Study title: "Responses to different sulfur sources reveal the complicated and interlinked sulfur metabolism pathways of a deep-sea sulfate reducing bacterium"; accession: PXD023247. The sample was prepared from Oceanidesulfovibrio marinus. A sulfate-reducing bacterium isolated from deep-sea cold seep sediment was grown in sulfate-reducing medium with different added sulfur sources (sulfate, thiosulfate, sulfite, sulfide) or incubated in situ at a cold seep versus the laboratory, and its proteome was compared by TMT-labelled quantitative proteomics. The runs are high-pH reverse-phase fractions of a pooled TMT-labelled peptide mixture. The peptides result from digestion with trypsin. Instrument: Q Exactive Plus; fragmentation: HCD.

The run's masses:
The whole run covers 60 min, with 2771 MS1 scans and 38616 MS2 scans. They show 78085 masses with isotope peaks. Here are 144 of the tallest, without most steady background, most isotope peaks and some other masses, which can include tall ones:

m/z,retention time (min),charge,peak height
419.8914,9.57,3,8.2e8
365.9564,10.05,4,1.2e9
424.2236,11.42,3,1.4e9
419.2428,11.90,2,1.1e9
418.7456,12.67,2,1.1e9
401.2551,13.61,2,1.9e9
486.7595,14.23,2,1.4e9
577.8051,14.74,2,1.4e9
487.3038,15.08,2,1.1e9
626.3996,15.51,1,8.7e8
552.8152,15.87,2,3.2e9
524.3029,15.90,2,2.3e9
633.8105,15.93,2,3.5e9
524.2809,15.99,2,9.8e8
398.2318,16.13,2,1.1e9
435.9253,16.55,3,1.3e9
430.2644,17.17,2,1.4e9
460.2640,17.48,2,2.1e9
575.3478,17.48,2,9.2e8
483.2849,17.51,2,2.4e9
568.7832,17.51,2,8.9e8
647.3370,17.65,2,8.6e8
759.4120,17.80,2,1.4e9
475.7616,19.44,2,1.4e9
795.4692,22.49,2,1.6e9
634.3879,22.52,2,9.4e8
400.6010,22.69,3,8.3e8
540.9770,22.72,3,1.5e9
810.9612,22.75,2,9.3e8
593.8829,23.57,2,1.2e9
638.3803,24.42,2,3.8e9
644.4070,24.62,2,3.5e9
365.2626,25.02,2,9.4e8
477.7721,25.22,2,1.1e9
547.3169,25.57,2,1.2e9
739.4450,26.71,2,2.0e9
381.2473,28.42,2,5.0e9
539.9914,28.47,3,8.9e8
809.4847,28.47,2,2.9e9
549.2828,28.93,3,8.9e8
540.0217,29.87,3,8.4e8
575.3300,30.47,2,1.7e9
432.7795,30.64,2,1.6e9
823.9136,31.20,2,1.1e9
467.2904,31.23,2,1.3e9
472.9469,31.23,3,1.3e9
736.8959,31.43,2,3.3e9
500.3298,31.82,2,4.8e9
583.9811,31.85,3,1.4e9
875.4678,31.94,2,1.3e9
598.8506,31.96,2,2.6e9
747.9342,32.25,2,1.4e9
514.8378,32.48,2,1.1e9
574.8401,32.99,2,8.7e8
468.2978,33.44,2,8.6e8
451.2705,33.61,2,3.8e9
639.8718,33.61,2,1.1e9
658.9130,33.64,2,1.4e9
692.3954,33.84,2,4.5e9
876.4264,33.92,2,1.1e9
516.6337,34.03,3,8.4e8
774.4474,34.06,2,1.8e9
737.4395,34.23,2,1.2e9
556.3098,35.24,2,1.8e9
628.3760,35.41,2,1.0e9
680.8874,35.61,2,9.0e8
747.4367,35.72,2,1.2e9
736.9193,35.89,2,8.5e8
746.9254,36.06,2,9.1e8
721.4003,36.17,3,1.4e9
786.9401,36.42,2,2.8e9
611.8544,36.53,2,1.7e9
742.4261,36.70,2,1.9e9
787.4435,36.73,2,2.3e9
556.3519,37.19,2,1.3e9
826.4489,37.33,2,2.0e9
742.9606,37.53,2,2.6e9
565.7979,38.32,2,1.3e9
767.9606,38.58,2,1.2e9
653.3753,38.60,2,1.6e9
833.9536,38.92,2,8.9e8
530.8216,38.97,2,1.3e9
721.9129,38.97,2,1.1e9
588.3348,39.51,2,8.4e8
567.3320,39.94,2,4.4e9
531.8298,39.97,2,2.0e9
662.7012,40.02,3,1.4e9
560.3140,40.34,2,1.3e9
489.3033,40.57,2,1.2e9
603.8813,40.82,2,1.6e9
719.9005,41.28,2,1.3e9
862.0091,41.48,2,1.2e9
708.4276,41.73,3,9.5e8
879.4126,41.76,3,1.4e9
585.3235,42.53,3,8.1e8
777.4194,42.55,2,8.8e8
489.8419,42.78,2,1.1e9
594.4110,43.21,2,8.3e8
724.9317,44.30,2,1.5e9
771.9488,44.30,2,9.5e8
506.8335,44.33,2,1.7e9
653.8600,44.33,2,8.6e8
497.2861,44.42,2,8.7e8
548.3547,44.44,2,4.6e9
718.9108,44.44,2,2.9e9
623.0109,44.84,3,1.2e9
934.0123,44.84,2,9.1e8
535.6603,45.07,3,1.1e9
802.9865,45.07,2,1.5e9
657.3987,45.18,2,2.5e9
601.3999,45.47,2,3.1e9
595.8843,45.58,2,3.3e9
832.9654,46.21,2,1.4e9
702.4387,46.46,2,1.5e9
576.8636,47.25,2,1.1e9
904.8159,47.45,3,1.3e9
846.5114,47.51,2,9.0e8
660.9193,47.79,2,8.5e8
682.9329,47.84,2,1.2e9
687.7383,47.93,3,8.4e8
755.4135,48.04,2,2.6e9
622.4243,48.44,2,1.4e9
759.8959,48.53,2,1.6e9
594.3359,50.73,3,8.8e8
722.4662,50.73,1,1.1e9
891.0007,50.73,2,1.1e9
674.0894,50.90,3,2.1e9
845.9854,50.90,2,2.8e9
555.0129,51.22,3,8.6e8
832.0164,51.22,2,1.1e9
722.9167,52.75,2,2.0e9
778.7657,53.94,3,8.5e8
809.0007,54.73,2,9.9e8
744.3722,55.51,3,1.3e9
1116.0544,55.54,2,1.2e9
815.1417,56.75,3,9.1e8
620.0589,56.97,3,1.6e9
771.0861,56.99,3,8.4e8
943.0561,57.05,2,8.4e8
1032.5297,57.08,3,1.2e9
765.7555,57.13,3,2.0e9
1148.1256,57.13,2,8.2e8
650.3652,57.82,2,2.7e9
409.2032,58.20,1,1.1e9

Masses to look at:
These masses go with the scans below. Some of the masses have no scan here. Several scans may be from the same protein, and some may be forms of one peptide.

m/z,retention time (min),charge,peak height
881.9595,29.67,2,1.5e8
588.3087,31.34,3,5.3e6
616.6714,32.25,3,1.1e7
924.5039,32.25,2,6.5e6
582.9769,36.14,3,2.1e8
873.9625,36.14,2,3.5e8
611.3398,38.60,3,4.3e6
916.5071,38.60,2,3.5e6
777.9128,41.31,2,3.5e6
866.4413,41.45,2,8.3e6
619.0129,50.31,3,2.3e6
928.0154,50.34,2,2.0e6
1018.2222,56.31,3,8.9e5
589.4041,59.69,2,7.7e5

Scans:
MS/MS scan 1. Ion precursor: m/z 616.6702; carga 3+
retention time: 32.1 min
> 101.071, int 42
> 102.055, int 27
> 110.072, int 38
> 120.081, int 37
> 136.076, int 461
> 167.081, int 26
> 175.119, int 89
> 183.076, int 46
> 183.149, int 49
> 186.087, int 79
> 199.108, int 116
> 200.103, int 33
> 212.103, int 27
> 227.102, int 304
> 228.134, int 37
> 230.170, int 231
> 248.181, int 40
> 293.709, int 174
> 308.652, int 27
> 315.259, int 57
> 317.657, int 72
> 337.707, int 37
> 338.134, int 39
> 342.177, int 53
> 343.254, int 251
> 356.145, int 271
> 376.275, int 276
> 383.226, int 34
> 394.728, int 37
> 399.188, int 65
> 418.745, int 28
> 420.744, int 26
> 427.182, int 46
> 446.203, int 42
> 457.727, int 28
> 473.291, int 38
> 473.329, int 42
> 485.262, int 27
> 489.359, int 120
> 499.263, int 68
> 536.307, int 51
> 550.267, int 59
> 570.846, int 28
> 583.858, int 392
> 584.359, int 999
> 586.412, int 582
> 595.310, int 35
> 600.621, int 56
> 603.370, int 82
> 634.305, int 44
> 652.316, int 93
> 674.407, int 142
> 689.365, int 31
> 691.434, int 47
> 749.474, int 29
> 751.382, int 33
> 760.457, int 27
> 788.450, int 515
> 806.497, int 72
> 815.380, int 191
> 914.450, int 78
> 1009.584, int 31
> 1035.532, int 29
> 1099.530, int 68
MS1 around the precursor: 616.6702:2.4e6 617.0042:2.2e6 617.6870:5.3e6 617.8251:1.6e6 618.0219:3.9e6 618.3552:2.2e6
Possible peptides:
#1 (+229.16)-SM(+15.99)STYVQGYPLK(+229.16) [very strong]
Assigned peaks:
m/z 101.071: imm Q
m/z 136.076: imm Y
m/z 230.170: cleaved tag
m/z 293.709: y(3)(2+)
m/z 376.275: y(1)
m/z 446.203: int(QGYP)
m/z 489.359: y(2)
m/z 586.412: y(3)
m/z 634.305: b(4)-H2O
m/z 652.316: b(4)
m/z 749.474: y(4)
m/z 751.382: b(5)-CH4SO
m/z 806.497: y(5)
m/z 815.380: b(5)
m/z 914.450: b(6)
m/z 1035.532: b(8)-CH4SO
m/z 1099.530: b(8)

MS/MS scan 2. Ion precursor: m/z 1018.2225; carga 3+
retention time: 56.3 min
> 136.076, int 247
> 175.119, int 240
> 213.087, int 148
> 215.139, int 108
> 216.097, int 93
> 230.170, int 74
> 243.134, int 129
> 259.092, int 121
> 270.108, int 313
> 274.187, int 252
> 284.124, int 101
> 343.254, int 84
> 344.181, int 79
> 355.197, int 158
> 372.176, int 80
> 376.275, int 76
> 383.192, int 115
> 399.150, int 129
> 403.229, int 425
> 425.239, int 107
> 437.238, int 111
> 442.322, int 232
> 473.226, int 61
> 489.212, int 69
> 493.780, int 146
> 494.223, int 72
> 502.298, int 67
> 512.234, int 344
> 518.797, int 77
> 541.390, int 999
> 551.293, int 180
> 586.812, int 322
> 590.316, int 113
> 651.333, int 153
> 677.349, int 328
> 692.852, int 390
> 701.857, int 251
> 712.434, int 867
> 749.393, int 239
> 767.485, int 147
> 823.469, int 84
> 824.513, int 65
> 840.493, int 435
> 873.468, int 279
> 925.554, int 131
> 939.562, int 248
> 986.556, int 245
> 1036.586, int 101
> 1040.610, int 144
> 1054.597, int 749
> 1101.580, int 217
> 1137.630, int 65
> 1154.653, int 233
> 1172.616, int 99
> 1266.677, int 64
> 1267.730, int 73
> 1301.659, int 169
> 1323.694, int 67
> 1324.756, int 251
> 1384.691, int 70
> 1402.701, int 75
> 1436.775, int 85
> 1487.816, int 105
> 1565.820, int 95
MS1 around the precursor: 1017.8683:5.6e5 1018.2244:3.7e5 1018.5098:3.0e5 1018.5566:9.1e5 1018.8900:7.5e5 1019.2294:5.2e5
Possible peptides:
#1 (+229.16)-LVVPEGTQ(+0.98)PDGLEYGLNTVQPLVEVR [very strong]
Assigned peaks:
m/z 136.076: imm Y
m/z 175.119: y(1)
m/z 213.087: int(PD)
m/z 215.139: int(LE-CO)
m/z 216.097: int(NT)
m/z 230.170: cleaved tag
m/z 243.134: int(LE)
m/z 270.108: int(PDG)
m/z 274.187: y(2)
m/z 284.124: int(PEG)
m/z 343.254: b(1)
m/z 383.192: int(VPEG)
m/z 399.150: int(Q(+0.98)PDG)
m/z 403.229: y(3)
m/z 425.239: int(VVPE)
m/z 442.322: b(2)
m/z 502.298: y(4)
m/z 512.234: int(PDGLE)
m/z 541.390: b(3)
m/z 712.434: y(6)
m/z 767.485: b(5)
m/z 823.469: y(7)-NH3
m/z 824.513: b(6)
m/z 840.493: y(7)
m/z 925.554: b(7)
m/z 939.562: y(8)
m/z 1036.586: b(8)-H2O
m/z 1040.610: y(9)
m/z 1054.597: b(8)
m/z 1137.630: y(10)-NH3
m/z 1154.653: y(10)
m/z 1266.677: b(10)
m/z 1267.730: y(11)
m/z 1323.694: b(11)
m/z 1324.756: y(12)
m/z 1436.775: b(12)
m/z 1487.816: y(13)
m/z 1565.820: b(13)

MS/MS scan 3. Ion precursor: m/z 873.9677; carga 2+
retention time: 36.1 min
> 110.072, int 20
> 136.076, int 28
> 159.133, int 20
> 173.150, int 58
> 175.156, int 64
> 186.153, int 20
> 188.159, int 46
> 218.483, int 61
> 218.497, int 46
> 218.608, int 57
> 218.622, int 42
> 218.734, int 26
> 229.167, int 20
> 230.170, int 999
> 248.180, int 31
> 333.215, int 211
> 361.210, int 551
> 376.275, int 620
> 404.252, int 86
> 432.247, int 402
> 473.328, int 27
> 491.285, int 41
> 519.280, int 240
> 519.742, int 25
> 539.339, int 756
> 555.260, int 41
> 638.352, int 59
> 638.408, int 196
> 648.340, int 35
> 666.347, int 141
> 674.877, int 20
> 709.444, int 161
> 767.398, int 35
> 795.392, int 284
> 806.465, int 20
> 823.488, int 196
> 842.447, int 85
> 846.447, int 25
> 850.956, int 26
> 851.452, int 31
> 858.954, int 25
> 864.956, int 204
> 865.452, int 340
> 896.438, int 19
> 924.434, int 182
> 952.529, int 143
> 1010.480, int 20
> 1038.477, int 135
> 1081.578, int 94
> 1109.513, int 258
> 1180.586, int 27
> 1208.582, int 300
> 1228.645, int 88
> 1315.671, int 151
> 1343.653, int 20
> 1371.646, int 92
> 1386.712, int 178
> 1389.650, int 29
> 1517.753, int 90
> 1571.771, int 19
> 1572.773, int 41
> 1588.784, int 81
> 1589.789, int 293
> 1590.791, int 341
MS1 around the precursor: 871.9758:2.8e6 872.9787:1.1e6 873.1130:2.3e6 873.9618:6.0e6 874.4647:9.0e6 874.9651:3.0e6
Possible peptides:
#1 (+229.16)-MASFEENAVYK(+229.16) [strong]
Assigned peaks:
m/z 136.076: imm Y
m/z 230.170: cleaved tag
m/z 333.215: a(1)
m/z 361.210: b(1)
m/z 376.275: y(1)
m/z 404.252: a(2)
m/z 432.247: b(2)
m/z 491.285: a(3)
m/z 519.280: b(3)
m/z 539.339: y(2)
m/z 638.352: a(4)
m/z 638.408: y(3)
m/z 648.340: b(4)-H2O
m/z 666.347: b(4)
m/z 709.444: y(4)
m/z 767.398: a(5)
m/z 795.392: b(5)
m/z 806.465: y(5)-NH3
m/z 823.488: y(5)
m/z 864.956: p-H2O(2+)
m/z 865.452: p-NH3(2+)
m/z 896.438: a(6)
m/z 924.434: b(6)
m/z 952.529: y(6)
m/z 1010.480: a(7)
m/z 1038.477: b(7)
m/z 1081.578: y(7)
m/z 1109.513: b(8)
m/z 1180.586: a(9)
m/z 1208.582: b(9)
m/z 1228.645: y(8)
m/z 1315.671: y(9)
m/z 1343.653: a(10)
m/z 1371.646: b(10)
m/z 1386.712: y(10)

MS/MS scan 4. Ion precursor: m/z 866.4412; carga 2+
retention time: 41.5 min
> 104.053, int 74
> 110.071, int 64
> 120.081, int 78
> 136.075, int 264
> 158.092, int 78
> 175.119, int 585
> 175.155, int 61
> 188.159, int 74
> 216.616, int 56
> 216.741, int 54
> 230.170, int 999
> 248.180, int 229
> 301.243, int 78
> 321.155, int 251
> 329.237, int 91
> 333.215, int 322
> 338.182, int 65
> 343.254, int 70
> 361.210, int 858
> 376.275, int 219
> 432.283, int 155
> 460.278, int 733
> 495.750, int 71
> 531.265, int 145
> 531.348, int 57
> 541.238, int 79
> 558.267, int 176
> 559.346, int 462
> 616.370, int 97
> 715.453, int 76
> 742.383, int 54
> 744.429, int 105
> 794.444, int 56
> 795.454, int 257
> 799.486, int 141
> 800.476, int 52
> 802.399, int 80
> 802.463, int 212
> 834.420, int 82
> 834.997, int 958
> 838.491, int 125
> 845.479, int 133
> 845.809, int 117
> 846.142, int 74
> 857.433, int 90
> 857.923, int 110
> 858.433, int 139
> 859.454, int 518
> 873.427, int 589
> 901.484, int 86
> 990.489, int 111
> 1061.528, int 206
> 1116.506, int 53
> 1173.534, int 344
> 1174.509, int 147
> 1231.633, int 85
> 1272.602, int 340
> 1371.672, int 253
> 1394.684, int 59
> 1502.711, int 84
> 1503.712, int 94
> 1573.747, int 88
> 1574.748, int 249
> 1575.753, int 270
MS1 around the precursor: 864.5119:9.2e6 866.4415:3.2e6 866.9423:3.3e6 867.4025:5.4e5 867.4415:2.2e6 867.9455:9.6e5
Possible peptides:
#1 (+229.16)-MVVGQDMAIGYYR [very strong]
Assigned peaks:
m/z 104.053: imm M
m/z 136.075: imm Y
m/z 158.092: y(1)-NH3
m/z 175.119: y(1)
m/z 230.170: cleaved tag
m/z 321.155: y(2)-NH3
m/z 333.215: a(1)
m/z 338.182: y(2)
m/z 361.210: b(1)
m/z 432.283: a(2)
m/z 460.278: b(2)
m/z 531.348: a(3)
m/z 541.238: y(4)-NH3
m/z 558.267: y(4)
m/z 559.346: b(3)
m/z 616.370: b(4)
m/z 742.383: y(6)
m/z 744.429: b(5)
m/z 857.433: p-H2O(2+)
m/z 857.923: p-NH3(2+)
m/z 859.454: b(6)
m/z 873.427: y(7)
m/z 990.489: b(7)
m/z 1061.528: b(8)
m/z 1116.506: y(9)
m/z 1173.534: y(10)
m/z 1231.633: b(10)
m/z 1272.602: y(11)
m/z 1371.672: y(12)

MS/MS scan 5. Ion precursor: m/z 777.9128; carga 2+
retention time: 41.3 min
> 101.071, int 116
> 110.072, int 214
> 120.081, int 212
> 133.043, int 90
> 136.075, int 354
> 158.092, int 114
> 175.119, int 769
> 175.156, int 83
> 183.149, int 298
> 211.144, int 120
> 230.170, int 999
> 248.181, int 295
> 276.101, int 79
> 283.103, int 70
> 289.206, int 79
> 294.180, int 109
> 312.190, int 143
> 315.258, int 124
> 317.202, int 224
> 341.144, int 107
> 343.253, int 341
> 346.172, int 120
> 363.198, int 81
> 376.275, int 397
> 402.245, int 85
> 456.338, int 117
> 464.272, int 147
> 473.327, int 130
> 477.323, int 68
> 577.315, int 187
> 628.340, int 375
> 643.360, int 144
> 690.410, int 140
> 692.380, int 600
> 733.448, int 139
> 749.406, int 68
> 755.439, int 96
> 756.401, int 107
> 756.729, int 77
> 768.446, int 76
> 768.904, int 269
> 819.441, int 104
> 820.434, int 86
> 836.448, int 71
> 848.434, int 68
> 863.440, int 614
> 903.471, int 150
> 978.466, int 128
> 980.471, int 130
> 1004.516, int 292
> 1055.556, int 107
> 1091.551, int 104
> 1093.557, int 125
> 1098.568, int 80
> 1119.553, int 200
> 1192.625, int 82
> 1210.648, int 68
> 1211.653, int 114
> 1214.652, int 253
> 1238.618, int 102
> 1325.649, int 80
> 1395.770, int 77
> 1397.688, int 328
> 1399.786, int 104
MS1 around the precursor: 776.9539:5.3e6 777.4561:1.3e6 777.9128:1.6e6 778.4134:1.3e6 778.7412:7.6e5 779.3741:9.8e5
Possible peptides:
#1 (+229.16)-SFLDGAC(+57.02)LVSTR [very strong]
Assigned peaks:
m/z 120.081: imm F
m/z 133.043: imm C(cam)
m/z 158.092: y(1)-NH3
m/z 175.119: y(1)
m/z 230.170: cleaved tag
m/z 289.206: a(1)
m/z 317.202: b(1)
m/z 346.172: y(3)-NH3
m/z 363.198: y(3)
m/z 464.272: b(2)
m/z 692.380: b(4)
m/z 749.406: b(5)
m/z 768.904: p-H2O(2+)
m/z 820.434: b(6)
m/z 863.440: y(8)
m/z 978.466: y(9)
m/z 980.471: b(7)
m/z 1091.551: y(10)
m/z 1093.557: b(8)
m/z 1192.625: b(9)
m/z 1238.618: y(11)

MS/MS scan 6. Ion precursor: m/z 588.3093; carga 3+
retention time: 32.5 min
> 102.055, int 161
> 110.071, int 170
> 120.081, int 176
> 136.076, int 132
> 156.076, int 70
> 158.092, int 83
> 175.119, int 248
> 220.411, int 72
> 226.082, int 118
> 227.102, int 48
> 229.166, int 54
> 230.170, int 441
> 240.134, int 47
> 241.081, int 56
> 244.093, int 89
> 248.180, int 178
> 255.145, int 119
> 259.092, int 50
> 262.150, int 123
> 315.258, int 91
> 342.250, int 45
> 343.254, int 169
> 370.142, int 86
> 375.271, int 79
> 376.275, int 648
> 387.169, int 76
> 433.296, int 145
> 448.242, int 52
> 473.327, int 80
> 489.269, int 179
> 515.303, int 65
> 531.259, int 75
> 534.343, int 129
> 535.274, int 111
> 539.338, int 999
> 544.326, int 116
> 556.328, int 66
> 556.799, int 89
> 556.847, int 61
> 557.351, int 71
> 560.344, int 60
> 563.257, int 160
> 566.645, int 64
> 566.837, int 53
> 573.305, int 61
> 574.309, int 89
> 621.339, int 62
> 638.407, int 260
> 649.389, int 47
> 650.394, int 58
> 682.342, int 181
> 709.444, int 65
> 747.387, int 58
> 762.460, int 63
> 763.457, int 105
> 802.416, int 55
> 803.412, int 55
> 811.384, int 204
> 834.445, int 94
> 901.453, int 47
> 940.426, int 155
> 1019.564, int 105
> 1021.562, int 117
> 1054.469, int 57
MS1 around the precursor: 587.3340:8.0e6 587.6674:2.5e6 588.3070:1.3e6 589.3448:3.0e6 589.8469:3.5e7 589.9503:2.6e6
Relative to scan 3, the neutral mass is about 15.99 Da heavier. Recurring here: scan 3's y(1), y(2), y(3) and y(4). Shifted by that mass: that scan's b(2) to 448.242, b(3) to 535.274, b(4) to 682.342, b(5) to 811.384, b(6) to 940.426.
Possible peptides:
#1 (+229.16)-M(+15.99)ASFEENAVYK(+229.16) [very strong]
Assigned peaks:
m/z 102.055: imm E
m/z 120.081: imm F
m/z 136.076: imm Y
m/z 230.170: cleaved tag
m/z 376.275: y(1)
m/z 448.242: b(2)
m/z 535.274: b(3)
m/z 539.338: y(2)
m/z 638.407: y(3)
m/z 682.342: b(4)
m/z 709.444: y(4)
m/z 747.387: b(5)-CH4SO
m/z 811.384: b(5)
m/z 940.426: b(6)
m/z 1054.469: b(7)

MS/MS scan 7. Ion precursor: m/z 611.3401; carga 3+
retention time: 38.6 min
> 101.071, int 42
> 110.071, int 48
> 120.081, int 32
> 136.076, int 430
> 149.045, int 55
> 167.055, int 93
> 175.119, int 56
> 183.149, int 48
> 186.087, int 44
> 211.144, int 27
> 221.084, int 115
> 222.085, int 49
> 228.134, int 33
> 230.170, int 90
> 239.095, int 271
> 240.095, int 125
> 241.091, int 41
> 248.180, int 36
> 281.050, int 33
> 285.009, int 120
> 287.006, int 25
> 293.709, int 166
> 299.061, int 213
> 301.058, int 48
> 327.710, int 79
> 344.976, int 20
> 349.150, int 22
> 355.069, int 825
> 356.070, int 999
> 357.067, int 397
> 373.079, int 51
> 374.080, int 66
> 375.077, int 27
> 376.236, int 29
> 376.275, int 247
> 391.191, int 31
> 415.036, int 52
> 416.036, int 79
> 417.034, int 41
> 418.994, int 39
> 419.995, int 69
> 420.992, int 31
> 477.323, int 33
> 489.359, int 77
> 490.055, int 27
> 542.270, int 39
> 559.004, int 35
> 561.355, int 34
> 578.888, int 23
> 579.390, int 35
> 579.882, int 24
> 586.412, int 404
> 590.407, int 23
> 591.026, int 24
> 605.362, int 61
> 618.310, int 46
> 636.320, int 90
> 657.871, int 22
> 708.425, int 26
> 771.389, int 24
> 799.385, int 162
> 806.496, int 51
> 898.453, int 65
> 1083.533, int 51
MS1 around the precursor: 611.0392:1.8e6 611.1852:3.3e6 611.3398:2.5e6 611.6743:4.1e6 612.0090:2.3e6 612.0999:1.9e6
Compared with scan 1, this peptide measures about 15.99 Da lighter. Shared peaks include scan 1's y(1), y(2), y(3), y(3)(2+) and y(5). Shifted by that mass: scan 1's b(4) to 636.320, b(5) to 799.385, b(6) to 898.453, b(8) to 1083.533.
Possible peptides:
#1 (+229.16)-SMSTYVQGYPLK(+229.16) [very strong]
Assigned peaks:
m/z 101.071: imm Q
m/z 136.076: imm Y
m/z 230.170: cleaved tag
m/z 293.709: y(3)(2+)
m/z 349.150: int(QGY)
m/z 376.275: y(1)
m/z 489.359: y(2)
m/z 586.412: y(3)
m/z 618.310: b(4)-H2O
m/z 636.320: b(4)
m/z 771.389: a(5)
m/z 799.385: b(5)
m/z 806.496: y(5)
m/z 898.453: b(6)
m/z 1083.533: b(8)

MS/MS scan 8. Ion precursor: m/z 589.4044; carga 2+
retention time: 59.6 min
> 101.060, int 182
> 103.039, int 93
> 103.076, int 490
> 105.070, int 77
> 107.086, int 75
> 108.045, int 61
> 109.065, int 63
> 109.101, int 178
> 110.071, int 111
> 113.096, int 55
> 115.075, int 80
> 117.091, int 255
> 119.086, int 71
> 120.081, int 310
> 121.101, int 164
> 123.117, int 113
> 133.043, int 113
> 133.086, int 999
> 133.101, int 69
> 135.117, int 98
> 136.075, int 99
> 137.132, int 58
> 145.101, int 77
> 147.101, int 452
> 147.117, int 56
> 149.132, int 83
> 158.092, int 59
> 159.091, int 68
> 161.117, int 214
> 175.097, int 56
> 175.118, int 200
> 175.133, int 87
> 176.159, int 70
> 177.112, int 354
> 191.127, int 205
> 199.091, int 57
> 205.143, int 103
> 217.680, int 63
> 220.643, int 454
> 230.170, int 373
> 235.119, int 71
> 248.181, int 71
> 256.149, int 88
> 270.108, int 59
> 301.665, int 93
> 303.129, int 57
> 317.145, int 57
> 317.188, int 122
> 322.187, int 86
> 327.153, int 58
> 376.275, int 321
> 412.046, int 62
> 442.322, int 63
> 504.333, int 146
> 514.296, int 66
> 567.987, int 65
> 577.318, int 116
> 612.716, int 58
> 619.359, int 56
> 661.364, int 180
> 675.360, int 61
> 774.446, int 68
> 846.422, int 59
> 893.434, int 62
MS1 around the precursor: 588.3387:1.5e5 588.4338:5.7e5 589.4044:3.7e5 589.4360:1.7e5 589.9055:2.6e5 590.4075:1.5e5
Possible peptides: not identified

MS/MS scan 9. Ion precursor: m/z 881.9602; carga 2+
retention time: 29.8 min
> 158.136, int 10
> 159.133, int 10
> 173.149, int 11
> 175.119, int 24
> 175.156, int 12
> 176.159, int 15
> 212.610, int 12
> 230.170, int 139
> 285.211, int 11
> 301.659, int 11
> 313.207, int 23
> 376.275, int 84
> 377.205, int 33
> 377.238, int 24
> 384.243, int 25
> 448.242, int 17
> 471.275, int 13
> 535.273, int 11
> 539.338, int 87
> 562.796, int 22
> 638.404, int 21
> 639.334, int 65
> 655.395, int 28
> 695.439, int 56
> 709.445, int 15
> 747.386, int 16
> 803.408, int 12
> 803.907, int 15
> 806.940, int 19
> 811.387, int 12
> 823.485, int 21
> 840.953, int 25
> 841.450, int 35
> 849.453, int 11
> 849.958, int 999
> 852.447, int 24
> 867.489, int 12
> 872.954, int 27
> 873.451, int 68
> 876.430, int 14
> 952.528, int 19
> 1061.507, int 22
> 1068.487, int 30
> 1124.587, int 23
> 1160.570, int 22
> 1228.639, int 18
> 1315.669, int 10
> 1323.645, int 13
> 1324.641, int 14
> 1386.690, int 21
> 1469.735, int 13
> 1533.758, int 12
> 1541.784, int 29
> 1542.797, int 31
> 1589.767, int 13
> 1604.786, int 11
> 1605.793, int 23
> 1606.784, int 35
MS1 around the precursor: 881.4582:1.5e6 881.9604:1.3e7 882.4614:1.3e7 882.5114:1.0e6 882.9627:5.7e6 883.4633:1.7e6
The same neutral mass as scan 6, in a different charge state, but 3 min earlier. The peaks in common include scan 6's b(2), b(3), b(5), y(1), y(2), y(3) and y(4).
Possible peptides:
#1 (+229.16)-M(+15.99)ASFEENAVYK(+229.16) [very strong]
Assigned peaks:
m/z 230.170: cleaved tag
m/z 376.275: y(1)
m/z 377.205: b(1)
m/z 384.243: b(2)-CH4SO
m/z 448.242: b(2)
m/z 471.275: b(3)-CH4SO
m/z 535.273: b(3)
m/z 539.338: y(2)
m/z 638.404: y(3)
m/z 709.445: y(4)
m/z 747.386: b(5)-CH4SO
m/z 811.387: b(5)
m/z 823.485: y(5)
m/z 849.958: p-CH4SO(2+)
m/z 872.954: p-H2O(2+)
m/z 873.451: p-NH3(2+)
m/z 876.430: b(6)-CH4SO
m/z 952.528: y(6)
m/z 1061.507: b(8)-CH4SO
m/z 1160.570: b(9)-CH4SO
m/z 1228.639: y(8)
m/z 1315.669: y(9)
m/z 1323.645: b(10)-CH4SO
m/z 1324.641: b(10)-CH4SO+i

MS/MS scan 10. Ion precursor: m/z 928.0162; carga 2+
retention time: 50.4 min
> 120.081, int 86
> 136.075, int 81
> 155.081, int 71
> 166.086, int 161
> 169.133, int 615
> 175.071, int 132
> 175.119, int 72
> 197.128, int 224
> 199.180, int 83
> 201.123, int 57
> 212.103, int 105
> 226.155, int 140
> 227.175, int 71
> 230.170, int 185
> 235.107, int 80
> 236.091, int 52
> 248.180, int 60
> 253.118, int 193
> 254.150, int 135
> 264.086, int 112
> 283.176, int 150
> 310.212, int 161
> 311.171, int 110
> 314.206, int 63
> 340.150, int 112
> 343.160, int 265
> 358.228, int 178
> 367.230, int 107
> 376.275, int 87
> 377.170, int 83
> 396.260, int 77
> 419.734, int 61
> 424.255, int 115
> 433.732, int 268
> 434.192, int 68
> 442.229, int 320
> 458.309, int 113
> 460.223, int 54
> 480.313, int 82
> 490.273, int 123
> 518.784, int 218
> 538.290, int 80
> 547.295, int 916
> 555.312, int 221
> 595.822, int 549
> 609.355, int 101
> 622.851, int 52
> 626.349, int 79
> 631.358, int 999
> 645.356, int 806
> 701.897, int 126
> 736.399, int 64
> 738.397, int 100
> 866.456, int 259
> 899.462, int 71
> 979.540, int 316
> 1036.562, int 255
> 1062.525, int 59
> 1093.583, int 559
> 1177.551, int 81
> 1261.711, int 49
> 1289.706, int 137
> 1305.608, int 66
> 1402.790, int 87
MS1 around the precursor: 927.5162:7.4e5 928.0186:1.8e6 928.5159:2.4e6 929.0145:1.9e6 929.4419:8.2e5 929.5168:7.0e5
Possible peptides:
#1 (+229.16)-HLEEQLGGPVLISSF [very strong]
Assigned peaks:
m/z 120.081: imm F
m/z 155.081: int(GP)
m/z 166.086: y(1)
m/z 169.133: int(PV-CO)
m/z 175.071: int(SS)
m/z 197.128: int(PV)
m/z 199.180: int(LI-CO)
m/z 201.123: int(IS)
m/z 212.103: int(GGP)
m/z 227.175: int(LI)
m/z 230.170: cleaved tag
m/z 235.107: y(2)-H2O
m/z 253.118: y(2)
m/z 254.150: int(GPV)
m/z 310.212: int(PVL)
m/z 311.171: int(GGPV)
m/z 314.206: int(LIS)
m/z 340.150: y(3)
m/z 367.230: b(1)
m/z 480.313: b(2)
m/z 518.784: b(7)(2+)
m/z 538.290: b(8)-H2O(2+)
m/z 547.295: b(8)(2+)
m/z 595.822: b(9)(2+)
m/z 609.355: b(3)
m/z 645.356: b(10)(2+)
m/z 701.897: b(11)(2+)
m/z 738.397: b(4)
m/z 866.456: b(5)
m/z 979.540: b(6)
m/z 1036.562: b(7)
m/z 1093.583: b(8)
m/z 1261.711: a(10)
m/z 1289.706: b(10)
m/z 1402.790: b(11)

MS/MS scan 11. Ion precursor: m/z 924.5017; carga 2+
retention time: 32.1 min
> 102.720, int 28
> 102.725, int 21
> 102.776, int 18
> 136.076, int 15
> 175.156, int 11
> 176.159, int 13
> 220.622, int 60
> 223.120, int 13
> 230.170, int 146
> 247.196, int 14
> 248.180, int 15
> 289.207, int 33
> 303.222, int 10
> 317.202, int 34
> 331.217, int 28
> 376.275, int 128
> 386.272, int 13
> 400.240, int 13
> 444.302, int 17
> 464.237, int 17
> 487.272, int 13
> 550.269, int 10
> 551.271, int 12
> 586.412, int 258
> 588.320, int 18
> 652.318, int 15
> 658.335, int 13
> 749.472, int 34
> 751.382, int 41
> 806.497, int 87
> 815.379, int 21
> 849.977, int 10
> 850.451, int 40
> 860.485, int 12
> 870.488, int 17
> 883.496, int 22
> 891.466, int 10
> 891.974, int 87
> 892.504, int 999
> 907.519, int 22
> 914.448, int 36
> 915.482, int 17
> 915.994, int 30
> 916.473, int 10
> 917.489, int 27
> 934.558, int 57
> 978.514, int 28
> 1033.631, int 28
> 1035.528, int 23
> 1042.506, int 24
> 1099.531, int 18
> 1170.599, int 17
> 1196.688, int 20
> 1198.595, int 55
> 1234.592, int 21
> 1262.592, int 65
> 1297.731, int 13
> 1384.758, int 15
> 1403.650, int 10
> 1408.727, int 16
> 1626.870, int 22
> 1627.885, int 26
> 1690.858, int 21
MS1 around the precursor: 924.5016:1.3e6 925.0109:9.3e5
Same neutral mass as scan 1, at another charge and at about the same time. Recurring here: scan 1's b(4), b(5), b(6), b(8), y(1), y(3), y(4) and y(5).
Possible peptides:
#1 (+229.16)-SM(+15.99)STYVQGYPLK(+229.16) [very strong]
Assigned peaks:
m/z 136.076: imm Y
m/z 230.170: cleaved tag
m/z 289.207: a(1)
m/z 317.202: b(1)
m/z 376.275: y(1)
m/z 400.240: b(2)-CH4SO
m/z 464.237: b(2)
m/z 487.272: b(3)-CH4SO
m/z 551.271: b(3)
m/z 586.412: y(3)
m/z 588.320: b(4)-CH4SO
m/z 652.318: b(4)
m/z 749.472: y(4)
m/z 751.382: b(5)-CH4SO
m/z 806.497: y(5)
m/z 815.379: b(5)
m/z 850.451: b(6)-CH4SO
m/z 892.504: p-CH4SO(2+)
m/z 914.448: b(6)
m/z 915.994: p-NH3(2+)
m/z 934.558: y(6)
m/z 978.514: b(7)-CH4SO
m/z 1033.631: y(7)
m/z 1035.528: b(8)-CH4SO
m/z 1042.506: b(7)
m/z 1099.531: b(8)
m/z 1196.688: y(8)
m/z 1198.595: b(9)-CH4SO
m/z 1234.592: a(9)
m/z 1262.592: b(9)
m/z 1297.731: y(9)
m/z 1384.758: y(10)
m/z 1408.727: b(11)-CH4SO

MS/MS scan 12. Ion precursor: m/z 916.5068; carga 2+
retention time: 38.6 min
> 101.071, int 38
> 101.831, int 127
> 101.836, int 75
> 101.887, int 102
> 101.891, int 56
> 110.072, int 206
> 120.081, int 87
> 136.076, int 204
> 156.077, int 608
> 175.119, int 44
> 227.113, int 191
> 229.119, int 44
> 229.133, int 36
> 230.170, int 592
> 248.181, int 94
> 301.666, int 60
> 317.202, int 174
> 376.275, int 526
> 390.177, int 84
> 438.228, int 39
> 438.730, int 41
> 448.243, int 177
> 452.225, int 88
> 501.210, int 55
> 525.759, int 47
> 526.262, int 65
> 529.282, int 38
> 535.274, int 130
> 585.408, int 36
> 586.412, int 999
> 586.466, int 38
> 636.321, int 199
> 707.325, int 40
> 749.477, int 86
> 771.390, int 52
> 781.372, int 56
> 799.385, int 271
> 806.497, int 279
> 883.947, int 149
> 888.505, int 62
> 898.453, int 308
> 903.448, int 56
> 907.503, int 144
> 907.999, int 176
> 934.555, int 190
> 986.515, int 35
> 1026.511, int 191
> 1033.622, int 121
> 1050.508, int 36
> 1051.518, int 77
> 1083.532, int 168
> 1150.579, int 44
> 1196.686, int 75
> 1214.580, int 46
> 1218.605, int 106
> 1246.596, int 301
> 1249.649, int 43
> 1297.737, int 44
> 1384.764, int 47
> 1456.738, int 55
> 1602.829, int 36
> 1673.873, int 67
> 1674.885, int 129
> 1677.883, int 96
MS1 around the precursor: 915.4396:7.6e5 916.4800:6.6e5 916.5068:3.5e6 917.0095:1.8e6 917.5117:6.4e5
The same neutral mass as scan 7, at another charge and at about the same time. Recurring here: scan 7's b(4), b(5), b(6), b(8), y(1), y(3) and y(5).
Possible peptides:
#1 (+229.16)-SMSTYVQGYPLK(+229.16) [very strong]
Assigned peaks:
m/z 101.071: imm Q
m/z 136.076: imm Y
m/z 230.170: cleaved tag
m/z 317.202: b(1)
m/z 376.275: y(1)
m/z 448.243: b(2)
m/z 535.274: b(3)
m/z 586.412: y(3)
m/z 636.321: b(4)
m/z 749.477: y(4)
m/z 771.390: a(5)
m/z 781.372: b(5)-H2O
m/z 799.385: b(5)
m/z 806.497: y(5)
m/z 898.453: b(6)
m/z 907.503: p-H2O(2+)
m/z 907.999: p-NH3(2+)
m/z 934.555: y(6)
m/z 1026.511: b(7)
m/z 1033.622: y(7)
m/z 1083.532: b(8)
m/z 1196.686: y(8)
m/z 1218.605: a(9)
m/z 1246.596: b(9)
m/z 1297.737: y(9)
m/z 1384.764: y(10)
m/z 1456.738: b(11)

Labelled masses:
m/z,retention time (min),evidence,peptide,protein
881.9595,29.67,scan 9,(+229.16)-M(+15.99)ASFEENAVYK(+229.16),Bacteriocin (A0A6P1ZMJ8)
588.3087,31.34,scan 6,(+229.16)-M(+15.99)ASFEENAVYK(+229.16),Bacteriocin (A0A6P1ZMJ8)
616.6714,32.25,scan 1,(+229.16)-SM(+15.99)STYVQGYPLK(+229.16),Bacteriocin (A0A6P1ZMJ8)
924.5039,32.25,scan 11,(+229.16)-SM(+15.99)STYVQGYPLK(+229.16),Bacteriocin (A0A6P1ZMJ8)
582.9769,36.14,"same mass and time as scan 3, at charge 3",(+229.16)-MASFEENAVYK(+229.16),Bacteriocin (A0A6P1ZMJ8)
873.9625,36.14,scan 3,(+229.16)-MASFEENAVYK(+229.16),Bacteriocin (A0A6P1ZMJ8)
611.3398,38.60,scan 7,(+229.16)-SMSTYVQGYPLK(+229.16),Bacteriocin (A0A6P1ZMJ8)
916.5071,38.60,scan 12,(+229.16)-SMSTYVQGYPLK(+229.16),Bacteriocin (A0A6P1ZMJ8)
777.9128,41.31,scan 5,(+229.16)-SFLDGAC(+57.02)LVSTR,Bacteriocin (A0A6P1ZMJ8)
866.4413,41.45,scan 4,(+229.16)-MVVGQDMAIGYYR,Bacteriocin (A0A6P1ZMJ8)
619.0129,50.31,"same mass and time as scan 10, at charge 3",(+229.16)-HLEEQLGGPVLISSF,Bacteriocin (A0A6P1ZMJ8)
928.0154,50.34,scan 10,(+229.16)-HLEEQLGGPVLISSF,Bacteriocin (A0A6P1ZMJ8)
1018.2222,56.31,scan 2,(+229.16)-LVVPEGTQ(+0.98)PDGLEYGLNTVQPLVEVR,Bacteriocin (A0A6P1ZMJ8)
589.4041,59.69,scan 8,unassigned,-

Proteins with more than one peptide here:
- Scans 1, 2, 3, 4, 5, 6, 7, 9, 10, 11 and 12: 6 peptides of Bacteriocin (DQK91_03030, A0A6P1ZMJ8). These scans cover residues 55-80, 112-122, 181-192, 194-218 and 224-236 of its 267 residues.